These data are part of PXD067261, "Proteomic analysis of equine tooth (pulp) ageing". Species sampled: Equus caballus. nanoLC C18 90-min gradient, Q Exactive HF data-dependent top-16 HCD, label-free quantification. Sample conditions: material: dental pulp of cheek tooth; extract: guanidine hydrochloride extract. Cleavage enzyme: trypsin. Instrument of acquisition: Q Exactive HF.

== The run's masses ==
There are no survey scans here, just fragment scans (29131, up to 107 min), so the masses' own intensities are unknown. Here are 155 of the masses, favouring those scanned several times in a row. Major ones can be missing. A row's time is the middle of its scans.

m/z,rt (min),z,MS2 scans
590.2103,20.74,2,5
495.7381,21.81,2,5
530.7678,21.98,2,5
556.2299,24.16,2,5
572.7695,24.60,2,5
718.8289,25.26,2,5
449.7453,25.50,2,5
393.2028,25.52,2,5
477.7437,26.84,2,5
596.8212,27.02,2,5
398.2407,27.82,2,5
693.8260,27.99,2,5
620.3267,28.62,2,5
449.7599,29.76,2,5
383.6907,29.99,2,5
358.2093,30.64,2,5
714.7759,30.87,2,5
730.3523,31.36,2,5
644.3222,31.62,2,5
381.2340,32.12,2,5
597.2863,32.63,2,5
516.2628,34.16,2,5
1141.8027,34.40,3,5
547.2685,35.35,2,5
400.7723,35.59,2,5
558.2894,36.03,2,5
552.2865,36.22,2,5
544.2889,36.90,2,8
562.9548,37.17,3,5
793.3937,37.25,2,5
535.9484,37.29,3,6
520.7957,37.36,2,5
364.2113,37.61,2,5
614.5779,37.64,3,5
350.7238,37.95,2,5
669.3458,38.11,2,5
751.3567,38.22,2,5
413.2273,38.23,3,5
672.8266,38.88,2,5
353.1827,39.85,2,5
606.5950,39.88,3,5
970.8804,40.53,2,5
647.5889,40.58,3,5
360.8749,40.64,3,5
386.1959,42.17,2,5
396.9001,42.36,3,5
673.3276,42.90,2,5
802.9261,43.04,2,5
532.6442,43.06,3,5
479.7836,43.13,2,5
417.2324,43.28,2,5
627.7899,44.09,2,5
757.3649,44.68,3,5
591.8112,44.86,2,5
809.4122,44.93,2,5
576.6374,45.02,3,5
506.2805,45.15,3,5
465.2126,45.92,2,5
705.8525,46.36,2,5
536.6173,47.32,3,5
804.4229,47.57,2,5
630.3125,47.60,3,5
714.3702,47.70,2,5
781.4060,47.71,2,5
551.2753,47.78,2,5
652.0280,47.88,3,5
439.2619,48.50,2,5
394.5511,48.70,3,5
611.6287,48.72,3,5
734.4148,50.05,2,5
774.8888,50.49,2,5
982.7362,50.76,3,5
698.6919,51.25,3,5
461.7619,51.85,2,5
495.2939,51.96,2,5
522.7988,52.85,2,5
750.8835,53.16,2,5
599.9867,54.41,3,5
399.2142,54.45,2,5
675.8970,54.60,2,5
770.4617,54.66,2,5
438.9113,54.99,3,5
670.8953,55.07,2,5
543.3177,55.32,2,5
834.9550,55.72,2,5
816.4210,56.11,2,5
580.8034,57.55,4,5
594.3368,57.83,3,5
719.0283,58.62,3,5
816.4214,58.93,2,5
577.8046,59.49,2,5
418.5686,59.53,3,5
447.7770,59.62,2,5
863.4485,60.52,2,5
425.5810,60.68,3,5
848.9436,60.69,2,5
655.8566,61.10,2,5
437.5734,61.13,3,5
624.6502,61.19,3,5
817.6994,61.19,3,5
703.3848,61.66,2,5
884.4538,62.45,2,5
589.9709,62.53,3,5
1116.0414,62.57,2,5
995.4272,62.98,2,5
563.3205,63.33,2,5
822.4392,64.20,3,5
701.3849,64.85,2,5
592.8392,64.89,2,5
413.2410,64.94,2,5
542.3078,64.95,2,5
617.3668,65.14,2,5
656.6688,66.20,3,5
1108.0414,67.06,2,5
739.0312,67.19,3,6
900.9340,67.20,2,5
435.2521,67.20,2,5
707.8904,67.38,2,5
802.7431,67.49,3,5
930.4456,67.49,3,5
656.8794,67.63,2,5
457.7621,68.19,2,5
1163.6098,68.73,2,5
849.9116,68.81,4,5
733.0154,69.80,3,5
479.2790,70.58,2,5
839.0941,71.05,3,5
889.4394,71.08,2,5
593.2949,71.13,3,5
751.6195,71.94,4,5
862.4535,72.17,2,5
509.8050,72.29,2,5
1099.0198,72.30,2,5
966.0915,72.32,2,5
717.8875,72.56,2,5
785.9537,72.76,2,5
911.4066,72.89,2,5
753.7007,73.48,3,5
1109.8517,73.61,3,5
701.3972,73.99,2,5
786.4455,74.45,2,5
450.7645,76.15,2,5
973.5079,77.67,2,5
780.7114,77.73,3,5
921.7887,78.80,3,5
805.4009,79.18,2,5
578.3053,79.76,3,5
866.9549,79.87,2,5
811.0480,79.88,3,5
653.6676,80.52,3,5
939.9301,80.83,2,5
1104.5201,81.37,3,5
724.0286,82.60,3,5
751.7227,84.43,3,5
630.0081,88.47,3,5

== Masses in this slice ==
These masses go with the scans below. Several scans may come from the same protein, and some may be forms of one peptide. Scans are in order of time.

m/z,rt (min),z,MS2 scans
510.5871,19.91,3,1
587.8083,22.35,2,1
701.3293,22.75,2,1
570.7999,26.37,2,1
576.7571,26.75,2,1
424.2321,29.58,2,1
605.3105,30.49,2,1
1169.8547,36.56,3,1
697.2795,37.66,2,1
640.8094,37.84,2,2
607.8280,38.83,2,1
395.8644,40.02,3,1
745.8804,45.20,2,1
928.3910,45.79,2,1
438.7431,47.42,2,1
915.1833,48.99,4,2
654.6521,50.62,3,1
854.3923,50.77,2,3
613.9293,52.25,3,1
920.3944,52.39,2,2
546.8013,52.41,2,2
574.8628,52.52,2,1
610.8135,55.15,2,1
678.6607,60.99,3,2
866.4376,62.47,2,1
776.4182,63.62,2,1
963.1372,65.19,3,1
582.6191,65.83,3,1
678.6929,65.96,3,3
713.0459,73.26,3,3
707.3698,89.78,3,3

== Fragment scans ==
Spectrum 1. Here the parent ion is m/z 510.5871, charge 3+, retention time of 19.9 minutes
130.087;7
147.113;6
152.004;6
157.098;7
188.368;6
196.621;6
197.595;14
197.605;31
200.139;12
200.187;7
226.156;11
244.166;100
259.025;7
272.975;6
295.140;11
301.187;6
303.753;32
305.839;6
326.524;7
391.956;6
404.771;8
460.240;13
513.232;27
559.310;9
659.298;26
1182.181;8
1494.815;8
Assigned peaks:
y1-NH3: 130.087
y1: 147.113
b2: 200.139
y2-H2O: 226.156
y2: 244.166
b3: 301.187
y4: 460.240
b5-NH3: 513.232
y5: 559.310
b6: 659.298
Suggested sequence: KATDNEPSQVSEPK
P(correct): 99%
Protein: EMILIN-2 (EMILIN2, A0A9L0TJ16)

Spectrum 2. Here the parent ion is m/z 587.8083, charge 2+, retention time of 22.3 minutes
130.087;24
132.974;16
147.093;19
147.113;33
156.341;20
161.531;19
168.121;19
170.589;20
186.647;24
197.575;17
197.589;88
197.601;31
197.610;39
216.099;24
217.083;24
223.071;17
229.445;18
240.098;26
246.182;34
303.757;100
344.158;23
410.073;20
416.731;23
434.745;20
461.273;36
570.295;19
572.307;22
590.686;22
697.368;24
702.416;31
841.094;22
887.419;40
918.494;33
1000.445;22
Assigned peaks:
y1-NH3: 130.087
y1: 147.113
b2-NH3: 240.098
y2: 246.182
b3: 344.158
y4: 461.273
y5-NH3: 572.307
y6: 702.416
y8: 918.494
Suggested sequence: QQSELQSQVK
P(correct): 99%
Protein: Nebulette (NEBL, A0A3Q2HJT7)

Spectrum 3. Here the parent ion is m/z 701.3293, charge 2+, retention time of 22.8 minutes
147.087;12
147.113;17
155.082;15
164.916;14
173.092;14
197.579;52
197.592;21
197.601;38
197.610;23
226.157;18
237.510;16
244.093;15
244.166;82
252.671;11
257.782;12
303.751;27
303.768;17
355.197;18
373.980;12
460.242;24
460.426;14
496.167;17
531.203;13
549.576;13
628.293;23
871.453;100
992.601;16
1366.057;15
Relative to scan 1, this peptide measures about 128.10 Da lighter. Shared peaks include scan 1's y1, y2 and y4. Shifted by that mass: that scan's b3 to 173.092 (b2 here), b6 to 531.203 (b5 here).
Assigned peaks:
y1: 147.113
b2-H2O: 155.082
b2: 173.092
y2-H2O: 226.157
internal NE: 244.093
y2: 244.166
y3-H2O: 355.197
y4: 460.242
b5: 531.203
internal PSQVSE: 628.293
y8: 871.453
Suggested sequence: ATDNEPSQVSEPK
P(correct): 90%
Protein: EMILIN-2 (EMILIN2, A0A9L0TJ16)

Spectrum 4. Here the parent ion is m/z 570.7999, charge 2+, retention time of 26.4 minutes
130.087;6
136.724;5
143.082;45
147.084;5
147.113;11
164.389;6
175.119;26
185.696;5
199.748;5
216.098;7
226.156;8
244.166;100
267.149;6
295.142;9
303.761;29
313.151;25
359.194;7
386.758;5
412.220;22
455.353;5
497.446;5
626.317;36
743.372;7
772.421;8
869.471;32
Assigned peaks:
y1-NH3: 130.087
b2: 143.082
y1: 147.113
internal SQ: 216.098
y2-H2O: 226.156
y2: 244.166
internal PSQ-H2O: 295.142
internal PSQ: 313.151
y3: 359.194
internal PSQV: 412.220
internal PSQVVD: 626.317
y7: 772.421
y8: 869.471
Suggested sequence: AAEPSQVVDPK
P(correct): 99%
Protein: EMILIN-2 (EMILIN2, A0A9L0TJ16)

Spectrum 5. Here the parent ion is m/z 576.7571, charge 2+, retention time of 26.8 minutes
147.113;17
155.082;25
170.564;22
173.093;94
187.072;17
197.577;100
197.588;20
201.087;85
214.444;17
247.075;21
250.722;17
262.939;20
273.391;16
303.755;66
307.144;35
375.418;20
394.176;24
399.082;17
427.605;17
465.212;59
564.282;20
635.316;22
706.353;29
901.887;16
Assigned peaks:
y1: 147.113
a2: 173.093
internal DA: 187.072
b2: 201.087
internal MD: 247.075
y2: 307.144
y3: 394.176
y4: 465.212
y5: 564.282
y6: 635.316
y7: 706.353
Suggested sequence: AEMDAAVASC[Carbamidomethyl]K
P(correct): 99%
Protein: Methylmalonate-semialdehyde/malonate-semialdehyde dehydrogenase [acylating], mitochondrial (ALDH6A1, A0A3Q2KSA1)

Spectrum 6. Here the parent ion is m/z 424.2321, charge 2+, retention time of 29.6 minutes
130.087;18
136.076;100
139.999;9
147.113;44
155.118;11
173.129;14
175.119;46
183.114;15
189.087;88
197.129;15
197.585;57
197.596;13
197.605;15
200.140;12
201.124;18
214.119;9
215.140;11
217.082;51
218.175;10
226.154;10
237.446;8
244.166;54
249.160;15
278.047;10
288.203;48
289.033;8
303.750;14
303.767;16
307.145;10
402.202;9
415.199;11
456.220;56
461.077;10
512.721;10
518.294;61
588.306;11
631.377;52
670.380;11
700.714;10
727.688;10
Assigned peaks:
y1: 175.119
a2: 189.087
b2: 217.082
y2: 288.203
y4: 518.294
y5: 631.377
Suggested sequence: SEITELR
P(correct): 65%
Protein: Keratin, type I cytoskeletal 10 (KRT10, P13645, Homo sapiens) (or a close relative), a common contaminant, if the peptide is right

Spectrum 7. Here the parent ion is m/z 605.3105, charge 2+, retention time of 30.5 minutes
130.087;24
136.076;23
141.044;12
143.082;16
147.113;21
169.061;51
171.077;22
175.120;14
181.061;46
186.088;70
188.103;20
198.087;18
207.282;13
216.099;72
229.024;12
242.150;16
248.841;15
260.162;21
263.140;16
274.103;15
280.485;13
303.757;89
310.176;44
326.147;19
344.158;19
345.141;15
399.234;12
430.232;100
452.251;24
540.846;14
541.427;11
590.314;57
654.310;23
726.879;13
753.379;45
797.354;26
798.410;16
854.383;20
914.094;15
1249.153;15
Assigned peaks:
y1-NH3: 130.087
immonium Y: 136.076
y1: 147.113
a2: 188.103
b2-H2O: 198.087
b2: 216.099
internal SDA: 274.103
y2: 310.176
b3-H2O: 326.147
b3: 344.158
internal SDAA: 345.141
y4: 452.251
y6: 654.310
y7: 753.379
Suggested sequence: NTQIVSDAAYK
P(correct): 99%
Protein: Nebulette (NEBL, A0A3Q2HJT7)

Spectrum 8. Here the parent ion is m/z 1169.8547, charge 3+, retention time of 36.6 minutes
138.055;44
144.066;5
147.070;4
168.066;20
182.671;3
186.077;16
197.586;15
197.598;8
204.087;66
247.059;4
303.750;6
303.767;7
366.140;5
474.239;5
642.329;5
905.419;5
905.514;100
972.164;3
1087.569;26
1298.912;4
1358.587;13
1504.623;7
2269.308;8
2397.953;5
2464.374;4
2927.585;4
Assigned peaks: no ion series assigned
Suggested sequence: no confident match

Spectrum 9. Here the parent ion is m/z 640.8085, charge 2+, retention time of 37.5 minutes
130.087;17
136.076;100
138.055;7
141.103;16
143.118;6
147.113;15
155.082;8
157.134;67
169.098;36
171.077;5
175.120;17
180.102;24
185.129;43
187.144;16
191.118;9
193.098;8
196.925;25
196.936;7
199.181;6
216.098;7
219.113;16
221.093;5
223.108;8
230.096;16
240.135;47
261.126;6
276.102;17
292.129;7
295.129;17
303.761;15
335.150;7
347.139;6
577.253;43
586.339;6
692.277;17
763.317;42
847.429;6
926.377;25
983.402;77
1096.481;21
Assigned peaks:
immonium Y: 136.076
a2: 157.134
y1: 175.120
b2: 185.129
internal GY-CO: 193.098
internal GY: 221.093
internal GYA: 292.129
y2: 335.150
y4: 577.253
y5: 692.277
y6: 763.317
y7: 926.377
y8: 983.402
y9: 1096.481
Suggested sequence: ALLGYADNQC[Carbamidomethyl]R
P(correct): 99%
Protein: Glyoxalase domain-containing protein 4 (GLOD4, K9KCF1)

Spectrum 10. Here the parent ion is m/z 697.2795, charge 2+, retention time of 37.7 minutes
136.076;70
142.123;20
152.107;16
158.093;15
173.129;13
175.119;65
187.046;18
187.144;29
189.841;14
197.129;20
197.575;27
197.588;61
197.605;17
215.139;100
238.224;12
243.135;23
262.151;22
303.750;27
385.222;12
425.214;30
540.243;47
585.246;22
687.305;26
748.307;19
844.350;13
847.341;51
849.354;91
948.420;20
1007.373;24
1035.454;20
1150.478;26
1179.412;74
Assigned peaks:
immonium Y: 136.076
y1-NH3: 158.093
y1: 175.119
a2: 187.144
b2-H2O: 197.129
b2: 215.139
y2: 262.151
y3: 425.214
y4: 540.243
y5: 687.305
y6: 847.341
y7: 1007.373
y9: 1179.412
Suggested sequence: LTGDC[Carbamidomethyl]C[Carbamidomethyl]FDYSR
P(correct): 99%
Protein: Somatomedin B and thrombospondin type 1 domain containing (SBSPON, A0A9L0TI04)
Probably co-isolated: LEDSVTYYC[Carbamidomethyl]SR/2 at m/z 696.81, with b2 243.135, y4 585.246, y5 748.307, y6 849.354, y7 948.420, y8 1035.454, y9 1150.478

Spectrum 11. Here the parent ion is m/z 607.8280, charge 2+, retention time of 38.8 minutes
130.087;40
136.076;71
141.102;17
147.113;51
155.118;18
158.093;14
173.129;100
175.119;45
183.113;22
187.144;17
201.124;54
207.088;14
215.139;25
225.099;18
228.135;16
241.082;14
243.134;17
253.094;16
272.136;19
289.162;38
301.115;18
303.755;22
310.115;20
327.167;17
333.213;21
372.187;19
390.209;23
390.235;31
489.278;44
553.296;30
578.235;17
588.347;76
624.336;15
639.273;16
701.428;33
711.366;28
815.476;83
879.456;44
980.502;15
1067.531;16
Assigned peaks:
y1-NH3: 158.093
y1: 175.119
y3-NH3: 272.136
y3: 289.162
b4: 301.115
y4: 390.209
y5: 489.278
y6: 588.347
y7: 701.428
y8: 815.476
Suggested sequence: AGDGVNIVVTGGR
P(correct): 99%
Protein: EMILIN-2 (EMILIN2, A0A9L0TJ16)
Probably co-isolated: LSLEGDHSTPASAYGSVK/3 at m/z 606.97, with y1 147.113, b2 201.124, y3 333.213, y4 390.235, y5 553.296, y6 624.336, y7 711.366, y9 879.456, y10 980.502, y11 1067.531

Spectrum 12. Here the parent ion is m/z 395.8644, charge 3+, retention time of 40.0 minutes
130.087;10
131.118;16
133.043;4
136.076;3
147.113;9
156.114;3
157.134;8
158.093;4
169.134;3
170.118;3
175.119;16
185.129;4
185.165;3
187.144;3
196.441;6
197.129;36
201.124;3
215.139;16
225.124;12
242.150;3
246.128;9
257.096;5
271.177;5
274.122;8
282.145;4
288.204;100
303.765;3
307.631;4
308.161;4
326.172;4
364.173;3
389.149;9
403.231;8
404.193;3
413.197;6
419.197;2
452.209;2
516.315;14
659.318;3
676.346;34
Assigned peaks:
y1-NH3: 130.087
y1: 147.113
b2-CH4SO: 197.129
b6++: 404.193
Suggested sequence: LM[Oxidation]RDM[Oxidation]KTMK
P(correct): 30%
Also possible: LMRDM[Oxidation]KTM[Oxidation]K 15%; LM[Oxidation]RDMKTM[Oxidation]K 10%
Localization is not certain.
Protein: BBSome complex member BBS2 (BBS2, A0A9L0SS91), if the peptide is right

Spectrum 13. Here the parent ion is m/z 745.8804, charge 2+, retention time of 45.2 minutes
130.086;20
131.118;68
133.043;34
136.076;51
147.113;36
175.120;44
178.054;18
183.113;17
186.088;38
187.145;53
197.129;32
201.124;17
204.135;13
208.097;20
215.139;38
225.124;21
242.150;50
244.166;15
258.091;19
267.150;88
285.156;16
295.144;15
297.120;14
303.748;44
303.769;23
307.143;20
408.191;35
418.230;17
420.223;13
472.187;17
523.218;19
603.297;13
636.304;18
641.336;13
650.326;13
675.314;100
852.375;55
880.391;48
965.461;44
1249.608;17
Assigned peaks:
y1-NH3: 130.086
immonium C(cam): 133.043
y1: 147.113
b2-NH3: 225.124
b2: 242.150
internal GQV: 285.156
y2: 307.143
y3: 408.191
y4: 523.218
y5: 636.304
y7: 852.375
y8: 965.461
y11: 1249.608
Suggested sequence: LQGQVLSELDTC[Carbamidomethyl]K
P(correct): 99%
Protein: EMILIN-2 (EMILIN2, A0A9L0TJ16)

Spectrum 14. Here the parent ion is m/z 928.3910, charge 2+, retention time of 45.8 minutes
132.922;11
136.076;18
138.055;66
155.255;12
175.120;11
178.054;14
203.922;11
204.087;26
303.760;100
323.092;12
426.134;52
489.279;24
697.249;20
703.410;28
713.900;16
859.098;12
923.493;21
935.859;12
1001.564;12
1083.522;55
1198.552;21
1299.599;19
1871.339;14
Assigned peaks:
immonium Y: 136.076
y1: 175.120
b3: 426.134
y4: 489.279
y6: 703.410
y8: 923.493
y9: 1083.522
y10: 1198.552
y11: 1299.599
Suggested sequence: YDM[Oxidation]MTDC[Carbamidomethyl]GYTISQVR
P(correct): 95%
Protein: Olfactomedin like 3 (OLFML3, A0A5F5PWX1)

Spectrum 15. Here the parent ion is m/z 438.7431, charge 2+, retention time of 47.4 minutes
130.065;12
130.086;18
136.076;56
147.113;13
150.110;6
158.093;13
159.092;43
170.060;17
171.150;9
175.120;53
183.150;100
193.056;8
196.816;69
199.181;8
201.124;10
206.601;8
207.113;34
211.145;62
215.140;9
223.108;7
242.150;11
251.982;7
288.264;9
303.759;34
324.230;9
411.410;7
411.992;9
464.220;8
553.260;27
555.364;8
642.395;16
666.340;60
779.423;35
Assigned peaks:
y1-NH3: 158.093
y1: 175.120
a2: 183.150
b2: 211.145
b3: 324.230
y4: 553.260
y5: 666.340
Suggested sequence: IPIC[Carbamidomethyl]AFR
P(correct): 55%
Protein: LBH domain containing 1 (LBHD1, A0A5F5PHL6), if the peptide is right

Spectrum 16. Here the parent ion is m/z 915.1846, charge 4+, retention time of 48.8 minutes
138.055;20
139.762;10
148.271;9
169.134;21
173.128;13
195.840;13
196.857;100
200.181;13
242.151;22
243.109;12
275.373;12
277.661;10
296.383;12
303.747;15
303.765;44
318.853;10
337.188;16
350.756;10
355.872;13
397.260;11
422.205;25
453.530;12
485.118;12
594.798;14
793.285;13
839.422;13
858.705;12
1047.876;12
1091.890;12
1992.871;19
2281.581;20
Assigned peaks: no ion series assigned
Suggested sequence: none found

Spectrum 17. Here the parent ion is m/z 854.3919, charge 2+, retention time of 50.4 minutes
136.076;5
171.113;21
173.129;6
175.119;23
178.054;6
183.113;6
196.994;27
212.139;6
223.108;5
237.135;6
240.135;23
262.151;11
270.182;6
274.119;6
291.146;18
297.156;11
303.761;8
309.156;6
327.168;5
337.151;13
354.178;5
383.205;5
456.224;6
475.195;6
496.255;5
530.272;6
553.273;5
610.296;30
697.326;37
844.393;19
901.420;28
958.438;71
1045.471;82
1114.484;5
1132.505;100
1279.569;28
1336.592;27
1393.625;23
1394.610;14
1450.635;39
Assigned peaks:
internal LG: 171.113
y1: 175.119
b3-H2O: 240.135
y2: 262.151
b4-H2O: 297.156
b5-H2O: 354.178
y4: 496.255
y5: 553.273
y6: 610.296
y7: 697.326
y8: 844.393
y9: 901.420
y10: 958.438
y11: 1045.471
y12-H2O: 1114.484
y12: 1132.505
y13: 1279.569
y14: 1336.592
y15: 1393.625
y16: 1450.635
Suggested sequence: GSLGGGFSSGGFSGGSFSR
P(correct): 99%
Protein: Keratin, type I cytoskeletal 10 (KRT10, P13645, Homo sapiens) (or a close relative), a common contaminant

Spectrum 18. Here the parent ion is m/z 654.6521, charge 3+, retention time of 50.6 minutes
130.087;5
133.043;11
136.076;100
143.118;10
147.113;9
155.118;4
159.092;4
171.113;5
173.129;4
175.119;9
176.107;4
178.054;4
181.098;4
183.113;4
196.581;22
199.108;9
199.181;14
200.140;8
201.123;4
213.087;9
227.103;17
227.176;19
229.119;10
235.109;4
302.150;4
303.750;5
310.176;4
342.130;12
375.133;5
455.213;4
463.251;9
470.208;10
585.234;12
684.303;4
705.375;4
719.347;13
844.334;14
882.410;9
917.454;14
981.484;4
Assigned peaks:
y1-NH3: 130.087
immonium Y: 136.076
y1: 147.113
a2: 201.123
b2: 229.119
internal EPD: 342.130
internal DLPE: 455.213
y4: 463.251
y6: 705.375
y8: 917.454
Suggested sequence: IDLPEYQGEPDEISTQK
P(correct): 90%
Protein: Inosine triphosphate pyrophosphatase (ITPA, A0A9L0TM09)
Probably co-isolated: FTAVEDQYYC[Carbamidomethyl]VDC[Carbamidomethyl]YK/3 at m/z 654.28, with y2 310.176, y3 470.208, y4 585.234, y5 684.303, y6 844.334

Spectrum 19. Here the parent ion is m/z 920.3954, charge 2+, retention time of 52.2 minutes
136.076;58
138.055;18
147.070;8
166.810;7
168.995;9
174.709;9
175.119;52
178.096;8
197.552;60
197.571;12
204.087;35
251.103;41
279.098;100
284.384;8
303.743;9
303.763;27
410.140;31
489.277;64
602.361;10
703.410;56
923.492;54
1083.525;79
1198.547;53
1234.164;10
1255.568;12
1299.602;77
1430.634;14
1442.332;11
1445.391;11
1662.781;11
Compared with scan 14, this peptide measures about 15.99 Da lighter. Shared peaks include that scan's y1, y4, y6, y8, y9, y10 and y11. Shifted by that mass: scan 14's b3 to 410.140.
Assigned peaks:
immonium Y: 136.076
y1: 175.119
a2: 251.103
b2: 279.098
b3: 410.140
y4: 489.277
y5: 602.361
y6: 703.410
y8: 923.492
y9: 1083.525
y10: 1198.547
y11: 1299.602
y12: 1430.634
Suggested sequence: YDMMTDC[Carbamidomethyl]GYTISQVR
P(correct): 99%
Protein: Olfactomedin like 3 (OLFML3, A0A5F5PWX1)

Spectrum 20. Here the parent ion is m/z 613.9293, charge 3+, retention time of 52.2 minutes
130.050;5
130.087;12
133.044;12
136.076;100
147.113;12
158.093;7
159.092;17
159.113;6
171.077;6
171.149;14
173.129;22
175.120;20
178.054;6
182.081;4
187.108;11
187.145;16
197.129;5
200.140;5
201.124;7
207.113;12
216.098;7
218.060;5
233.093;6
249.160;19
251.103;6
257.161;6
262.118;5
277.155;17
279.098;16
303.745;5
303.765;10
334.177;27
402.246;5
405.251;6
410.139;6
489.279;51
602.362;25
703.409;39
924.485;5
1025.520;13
The same neutral mass as scan 19, at another charge and at about the same time. Recurring here: that scan's b2, b3, y1, y4, y5 and y6.
Assigned peaks:
immonium C(cam): 133.044
immonium Y: 136.076
y1-NH3: 158.093
internal IS-CO: 173.129
y1: 175.120
internal IS: 201.124
internal SQ: 216.098
internal C[Carbamidomethyl]G: 218.060
a2: 251.103
y2-NH3: 257.161
b2: 279.098
y3: 402.246
b3: 410.139
y4: 489.279
y5: 602.362
y6: 703.409
Suggested sequence: YDMMTDC[Carbamidomethyl]GYTISQVR
P(correct): 99%
Protein: Olfactomedin like 3 (OLFML3, A0A5F5PWX1)

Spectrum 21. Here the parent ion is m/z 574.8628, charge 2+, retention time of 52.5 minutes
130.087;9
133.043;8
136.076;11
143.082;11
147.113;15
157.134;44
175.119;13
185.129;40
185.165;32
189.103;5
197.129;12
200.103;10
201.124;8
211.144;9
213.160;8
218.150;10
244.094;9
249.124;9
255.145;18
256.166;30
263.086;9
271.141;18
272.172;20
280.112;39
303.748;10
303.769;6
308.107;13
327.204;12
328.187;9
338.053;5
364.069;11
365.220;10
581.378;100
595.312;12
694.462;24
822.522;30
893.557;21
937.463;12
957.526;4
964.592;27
Assigned peaks:
internal AA: 143.082
a2: 157.134
y1: 175.119
b2: 185.129
internal VL-CO: 185.165
internal PV: 197.129
internal AQ: 200.103
internal LP: 211.144
internal VL: 213.160
y2-NH3: 255.145
b3: 256.166
internal AAQ: 271.141
y2: 272.172
b4: 327.204
y5: 581.378
y6: 694.462
y7: 822.522
y8: 893.557
y9: 964.592
Suggested sequence: ALAAQLPVLPR
P(correct): 99%
Protein: Fumarylacetoacetate hydrolase domain containing 2A (FAHD2A, A0A5F5PJB5)

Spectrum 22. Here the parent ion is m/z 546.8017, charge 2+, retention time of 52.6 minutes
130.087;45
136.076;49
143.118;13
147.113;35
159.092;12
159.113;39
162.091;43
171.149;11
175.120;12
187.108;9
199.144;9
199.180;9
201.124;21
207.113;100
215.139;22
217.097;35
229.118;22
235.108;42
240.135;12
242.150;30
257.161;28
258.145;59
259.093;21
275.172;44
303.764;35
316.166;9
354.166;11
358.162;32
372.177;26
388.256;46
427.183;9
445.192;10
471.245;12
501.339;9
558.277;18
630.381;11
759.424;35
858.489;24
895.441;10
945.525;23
Assigned peaks:
y1-NH3: 130.087
y1: 147.113
internal SV-CO: 159.113
internal SV: 187.108
internal VE-CO: 201.124
a2: 207.113
b2-H2O: 217.097
internal VE: 229.118
b2: 235.108
internal IQ: 242.150
y2-H2O: 257.161
y2-NH3: 258.145
internal EE: 259.093
y2: 275.172
b3-H2O: 316.166
internal EEI-H2O: 354.166
internal VEE: 358.162
internal EEI: 372.177
y3: 388.256
internal SVEE: 445.192
internal VEEI: 471.245
y4: 501.339
y5: 630.381
y6: 759.424
y7: 858.489
y8: 945.525
Suggested sequence: FSVEEIIQK
P(correct): 99%
Protein: Cystatin LXN-type domain-containing protein (A0A9L0SZA4)

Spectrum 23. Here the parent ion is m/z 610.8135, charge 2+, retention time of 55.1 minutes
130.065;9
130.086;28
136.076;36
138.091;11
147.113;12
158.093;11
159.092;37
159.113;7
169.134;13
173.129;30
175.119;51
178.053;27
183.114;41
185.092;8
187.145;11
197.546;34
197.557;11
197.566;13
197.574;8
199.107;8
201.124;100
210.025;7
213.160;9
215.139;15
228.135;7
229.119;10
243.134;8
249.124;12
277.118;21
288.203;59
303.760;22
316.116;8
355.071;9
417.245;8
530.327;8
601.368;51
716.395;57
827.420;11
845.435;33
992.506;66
Assigned peaks:
y1-NH3: 158.093
y1: 175.119
a2: 201.124
internal LE-CO: 215.139
b2: 229.119
internal LE: 243.134
internal FE-CO: 249.124
internal FE: 277.118
y2: 288.203
internal EDA: 316.116
y3: 417.245
y4: 530.327
y5: 601.368
y6: 716.395
y7-H2O: 827.420
y7: 845.435
y8: 992.506
Suggested sequence: EVFEDALEIR
P(correct): 99%
Protein: Nucleolin (NCL, F6X3K0)

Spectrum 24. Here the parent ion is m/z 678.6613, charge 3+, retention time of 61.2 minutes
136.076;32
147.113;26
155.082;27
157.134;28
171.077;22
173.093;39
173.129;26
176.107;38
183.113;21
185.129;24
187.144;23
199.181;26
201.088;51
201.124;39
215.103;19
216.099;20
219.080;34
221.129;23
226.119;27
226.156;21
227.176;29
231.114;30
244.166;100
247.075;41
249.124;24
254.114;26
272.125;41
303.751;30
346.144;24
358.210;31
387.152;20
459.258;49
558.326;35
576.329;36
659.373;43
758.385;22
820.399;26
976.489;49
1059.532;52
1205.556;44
Assigned peaks:
y1: 147.113
a2: 173.093
b2: 201.088
b3-H2O: 254.114
b3: 272.125
internal VDM: 346.144
y4: 576.329
y6: 820.399
y8: 976.489
y10: 1205.556
Suggested sequence: EAALVDMVNDGVEDLRC[Carbamidomethyl]K
P(correct): 90%
Protein: Glutathione S-transferase (LOC100053249, A0A9L0RPC4)

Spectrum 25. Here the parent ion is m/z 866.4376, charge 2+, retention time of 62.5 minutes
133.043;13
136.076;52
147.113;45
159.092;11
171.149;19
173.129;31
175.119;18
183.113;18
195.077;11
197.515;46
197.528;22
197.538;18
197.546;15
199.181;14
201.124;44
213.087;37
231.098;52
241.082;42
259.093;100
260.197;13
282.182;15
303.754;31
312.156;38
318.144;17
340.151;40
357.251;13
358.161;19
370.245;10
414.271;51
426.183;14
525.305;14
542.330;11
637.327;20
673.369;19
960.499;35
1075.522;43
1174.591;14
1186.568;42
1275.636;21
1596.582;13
Assigned peaks:
y1: 147.113
immonium W: 159.092
internal VT-CO: 173.129
internal VT-H2O: 183.113
internal VT: 201.124
a2: 231.098
b2-H2O: 241.082
b2: 259.093
y2: 260.197
b3-H2O: 340.151
y3: 357.251
b3: 358.161
y4: 414.271
y5-NH3: 525.305
y5: 542.330
y6: 673.369
y8: 960.499
y9: 1075.522
y10: 1174.591
y11: 1275.636
Suggested sequence: EEVVTVDTWMQGPLK
P(correct): 99%
Protein: a variant or close relative of Glutathione S-transferase (LOC100053249, A0A9L0RPC4)

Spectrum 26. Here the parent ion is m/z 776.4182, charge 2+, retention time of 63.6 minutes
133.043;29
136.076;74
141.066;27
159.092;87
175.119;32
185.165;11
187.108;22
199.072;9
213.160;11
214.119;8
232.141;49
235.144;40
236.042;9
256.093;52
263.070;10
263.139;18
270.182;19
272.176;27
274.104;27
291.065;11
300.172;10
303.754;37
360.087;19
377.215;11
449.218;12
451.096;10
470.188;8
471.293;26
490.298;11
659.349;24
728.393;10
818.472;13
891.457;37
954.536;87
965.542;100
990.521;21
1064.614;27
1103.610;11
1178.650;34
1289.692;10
Assigned peaks:
immonium Y: 136.076
immonium W: 159.092
a2: 235.144
b2: 263.139
b3: 449.218
y5: 471.293
y7: 728.393
y8: 891.457
y9: 990.521
y10: 1103.610
y11: 1289.692
Suggested sequence: YVWLVYEQGGPLK
P(correct): 95%
Protein: Phosphatidylethanolamine-binding protein 1 (PEBP1, A0A9L0SR42)
Probably co-isolated: GTDVNVFNTILTTR/2 at m/z 775.91, with y1 175.119, b3 274.104, y3 377.215, y4 490.298, y7 818.472, y8 965.542, y9 1064.614, y10 1178.650

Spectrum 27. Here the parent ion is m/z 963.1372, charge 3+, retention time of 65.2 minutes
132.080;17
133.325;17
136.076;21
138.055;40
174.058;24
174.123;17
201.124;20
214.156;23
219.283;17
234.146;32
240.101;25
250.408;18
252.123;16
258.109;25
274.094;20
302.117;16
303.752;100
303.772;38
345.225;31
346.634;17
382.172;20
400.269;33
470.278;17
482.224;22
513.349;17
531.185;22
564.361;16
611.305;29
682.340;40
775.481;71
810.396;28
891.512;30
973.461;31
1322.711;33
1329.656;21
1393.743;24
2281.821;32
Assigned peaks:
immonium Y: 136.076
a2: 214.156
y2: 234.146
b4-NH3: 482.224
y5: 611.305
y6: 682.340
y7: 810.396
y8: 973.461
Suggested sequence: QLQEAAQGPTVTMTTNELYQAYVDSK as its M+1 isotope
P(correct): 60%
Protein: EMILIN-2 (EMILIN2, A0A9L0TJ16), if the peptide is right

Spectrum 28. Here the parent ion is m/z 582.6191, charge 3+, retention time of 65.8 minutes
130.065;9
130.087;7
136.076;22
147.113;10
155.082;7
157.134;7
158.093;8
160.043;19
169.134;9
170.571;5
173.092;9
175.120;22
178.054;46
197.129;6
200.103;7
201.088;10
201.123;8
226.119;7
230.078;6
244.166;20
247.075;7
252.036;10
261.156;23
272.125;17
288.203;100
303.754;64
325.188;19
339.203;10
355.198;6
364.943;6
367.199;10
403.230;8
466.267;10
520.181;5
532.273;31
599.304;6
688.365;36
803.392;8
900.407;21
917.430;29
Against scan 24, the neutral mass is about 288.13 Da lighter. Shared peaks include scan 24's b2 and b3. Moved by the same mass: scan 24's y4 to 288.203 (y2 here), y6 to 532.273 (y4 here), y8 to 688.365 (y6 here), y10 to 917.430 (y8 here).
Assigned peaks:
y1-NH3: 158.093
a2: 173.092
y1: 175.120
b2: 201.088
internal ND: 230.078
internal DM: 247.075
b3: 272.125
y2: 288.203
b4-H2O: 367.199
y3: 403.230
b5-H2O: 466.267
y4: 532.273
b6: 599.304
y6: 688.365
y7: 803.392
y8-NH3: 900.407
y8: 917.430
Suggested sequence: EAALVDMVNDGVEDLR
P(correct): 99%
Protein: Glutathione S-transferase (LOC100053249, A0A9L0RPC4)

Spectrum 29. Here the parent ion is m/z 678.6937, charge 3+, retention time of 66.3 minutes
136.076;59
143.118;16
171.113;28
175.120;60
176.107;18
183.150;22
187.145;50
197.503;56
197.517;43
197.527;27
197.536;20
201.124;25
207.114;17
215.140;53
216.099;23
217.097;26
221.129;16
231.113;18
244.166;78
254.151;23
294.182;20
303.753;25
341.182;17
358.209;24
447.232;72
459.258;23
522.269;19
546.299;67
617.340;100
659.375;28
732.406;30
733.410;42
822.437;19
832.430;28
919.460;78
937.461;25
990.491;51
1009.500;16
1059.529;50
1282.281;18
Assigned peaks:
a2: 143.118
b2: 171.113
y1: 175.120
y4: 447.232
y5: 546.299
y6: 617.340
y8: 832.430
y9: 919.460
y10: 990.491
Suggested sequence: LGNDFLGITLASSQAVSNAR
P(correct): 90%
Protein: Glyoxalase domain-containing protein 4 (GLOD4, K9KCF1)

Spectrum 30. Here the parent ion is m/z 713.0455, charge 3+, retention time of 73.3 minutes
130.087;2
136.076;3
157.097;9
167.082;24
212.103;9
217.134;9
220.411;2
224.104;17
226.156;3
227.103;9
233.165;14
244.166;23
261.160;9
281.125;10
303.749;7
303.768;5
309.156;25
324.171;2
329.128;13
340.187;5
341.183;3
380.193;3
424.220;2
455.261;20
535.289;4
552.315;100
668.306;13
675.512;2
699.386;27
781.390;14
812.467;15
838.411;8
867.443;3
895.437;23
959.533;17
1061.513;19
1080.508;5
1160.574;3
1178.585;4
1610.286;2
Assigned peaks:
y1-NH3: 130.087
internal PN: 212.103
y2-H2O: 226.156
internal PE: 227.103
internal FI-CO: 233.165
y2: 244.166
internal FI: 261.160
internal PPN: 309.156
b3: 329.128
internal PEL: 340.187
y3-NH3: 341.183
y4: 455.261
y5-NH3: 535.289
y5: 552.315
b6: 668.306
y6: 699.386
b7: 781.390
y7: 812.467
b8: 838.411
a9: 867.443
b9: 895.437
y8: 959.533
b11-H2O: 1061.513
b12-H2O: 1160.574
b12: 1178.585
Suggested sequence: C[Carbamidomethyl]PAPELLGGPSVFIFPPNPK
P(correct): 99%
Protein: Immunoglobulin heavy constant mu (IGHM, A0A3Q2I9S7)

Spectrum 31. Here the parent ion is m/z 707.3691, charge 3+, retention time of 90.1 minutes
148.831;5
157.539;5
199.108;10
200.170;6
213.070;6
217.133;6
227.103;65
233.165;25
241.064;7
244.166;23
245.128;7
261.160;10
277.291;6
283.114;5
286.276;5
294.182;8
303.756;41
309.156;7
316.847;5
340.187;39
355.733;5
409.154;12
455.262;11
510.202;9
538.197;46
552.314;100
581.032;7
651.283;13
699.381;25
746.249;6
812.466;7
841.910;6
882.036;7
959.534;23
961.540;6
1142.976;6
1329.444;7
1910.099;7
Compared with scan 30, this peptide measures about 17.03 Da lighter. Recurring here: that scan's y2, y4, y5, y6, y7 and y8. Moved by the same mass: scan 30's b6 to 651.283.
Assigned peaks:
internal PE-CO: 199.108
a2: 213.070
internal FP-CO: 217.133
internal PE: 227.103
internal FI-CO: 233.165
b2: 241.064
y2: 244.166
internal FP: 245.128
internal FI: 261.160
internal PPN: 309.156
internal PEL: 340.187
b4: 409.154
y4: 455.262
a5: 510.202
b5: 538.197
y5: 552.314
b6: 651.283
y6: 699.381
y7: 812.466
y8: 959.534
Suggested sequence: C[Pyro-carbamidomethyl]PAPELLGGPSVFIFPPNPK
P(correct): 70%
Protein: Immunoglobulin heavy constant mu (IGHM, A0A3Q2I9S7), if the peptide is right

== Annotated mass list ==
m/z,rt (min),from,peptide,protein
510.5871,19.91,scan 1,KATDNEPSQVSEPK,EMILIN2
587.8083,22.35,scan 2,QQSELQSQVK,NEBL
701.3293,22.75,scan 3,ATDNEPSQVSEPK,EMILIN2
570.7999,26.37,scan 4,AAEPSQVVDPK,EMILIN2
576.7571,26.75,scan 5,AEMDAAVASC[Carbamidomethyl]K,ALDH6A1
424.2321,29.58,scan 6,SEITELR (uncertain),"KRT10 of Homo sapiens (or a close relative), a contaminant, if the peptide is right"
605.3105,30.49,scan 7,NTQIVSDAAYK,NEBL
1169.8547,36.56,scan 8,not assigned,-
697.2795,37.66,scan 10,LTGDC[Carbamidomethyl]C[Carbamidomethyl]FDYSR,SBSPON
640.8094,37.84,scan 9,ALLGYADNQC[Carbamidomethyl]R,GLOD4
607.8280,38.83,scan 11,AGDGVNIVVTGGR,EMILIN2
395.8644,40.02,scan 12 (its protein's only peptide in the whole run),LM[Oxidation]RDM[Oxidation]KTMK (only a guess),"BBS2, if the peptide is right (rests on one peptide)"
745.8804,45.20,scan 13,LQGQVLSELDTC[Carbamidomethyl]K,EMILIN2
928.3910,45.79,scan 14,YDM[Oxidation]MTDC[Carbamidomethyl]GYTISQVR,OLFML3
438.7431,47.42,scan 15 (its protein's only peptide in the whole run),IPIC[Carbamidomethyl]AFR (uncertain),"LBHD1, if the peptide is right (rests on one peptide)"
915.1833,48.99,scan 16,not assigned,-
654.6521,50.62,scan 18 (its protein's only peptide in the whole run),IDLPEYQGEPDEISTQK,ITPA (rests on one peptide)
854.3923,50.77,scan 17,GSLGGGFSSGGFSGGSFSR,"KRT10 of Homo sapiens (or a close relative), a contaminant"
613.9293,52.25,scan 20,YDMMTDC[Carbamidomethyl]GYTISQVR,OLFML3
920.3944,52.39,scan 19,YDMMTDC[Carbamidomethyl]GYTISQVR,OLFML3
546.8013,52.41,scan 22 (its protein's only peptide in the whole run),FSVEEIIQK,Cystatin LXN-type domain-containing protein (A0A9L0SZA4) (rests on one peptide)
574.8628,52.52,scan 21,ALAAQLPVLPR,FAHD2A
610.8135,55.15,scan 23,EVFEDALEIR,NCL
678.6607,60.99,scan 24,EAALVDMVNDGVEDLRC[Carbamidomethyl]K,Glutathione S-transferase (A0A9L0RPC4)
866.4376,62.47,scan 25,EEVVTVDTWMQGPLK,a variant or close relative of Glutathione S-transferase (A0A9L0RPC4)
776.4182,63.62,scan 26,YVWLVYEQGGPLK,PEBP1
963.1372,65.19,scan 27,QLQEAAQGPTVTMTTNELYQAYVDSK as its M+1 isotope (uncertain),"EMILIN2, if the peptide is right"
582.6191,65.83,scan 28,EAALVDMVNDGVEDLR,Glutathione S-transferase (A0A9L0RPC4)
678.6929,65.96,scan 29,LGNDFLGITLASSQAVSNAR,GLOD4
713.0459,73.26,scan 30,C[Carbamidomethyl]PAPELLGGPSVFIFPPNPK,IGHM
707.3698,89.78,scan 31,C[Pyro-carbamidomethyl]PAPELLGGPSVFIFPPNPK (uncertain),"IGHM, if the peptide is right"

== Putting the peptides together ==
- Scans 1, 3, 4, 11 and 13: 5 peptides of EMILIN-2 (EMILIN2, A0A9L0TJ16). These scans cover residues 152-165, 173-183, 688-700 and 1057-1069 of its 1094 residues. Scan 27 may belong here too.
- Scans 2 and 7: 2 peptides of Nebulette (NEBL, A0A3Q2HJT7). These scans cover residues 76-85 and 149-159 of its 275 residues.
- Scans 9 and 29: 2 peptides of Glyoxalase domain-containing protein 4 (GLOD4, K9KCF1). These scans cover residues 82-101 and 173-183 of its 298 residues.
- Scans 24, 25 and 28: 3 peptides of Glutathione S-transferase (LOC100053249, A0A9L0RPC4) or of its close relatives.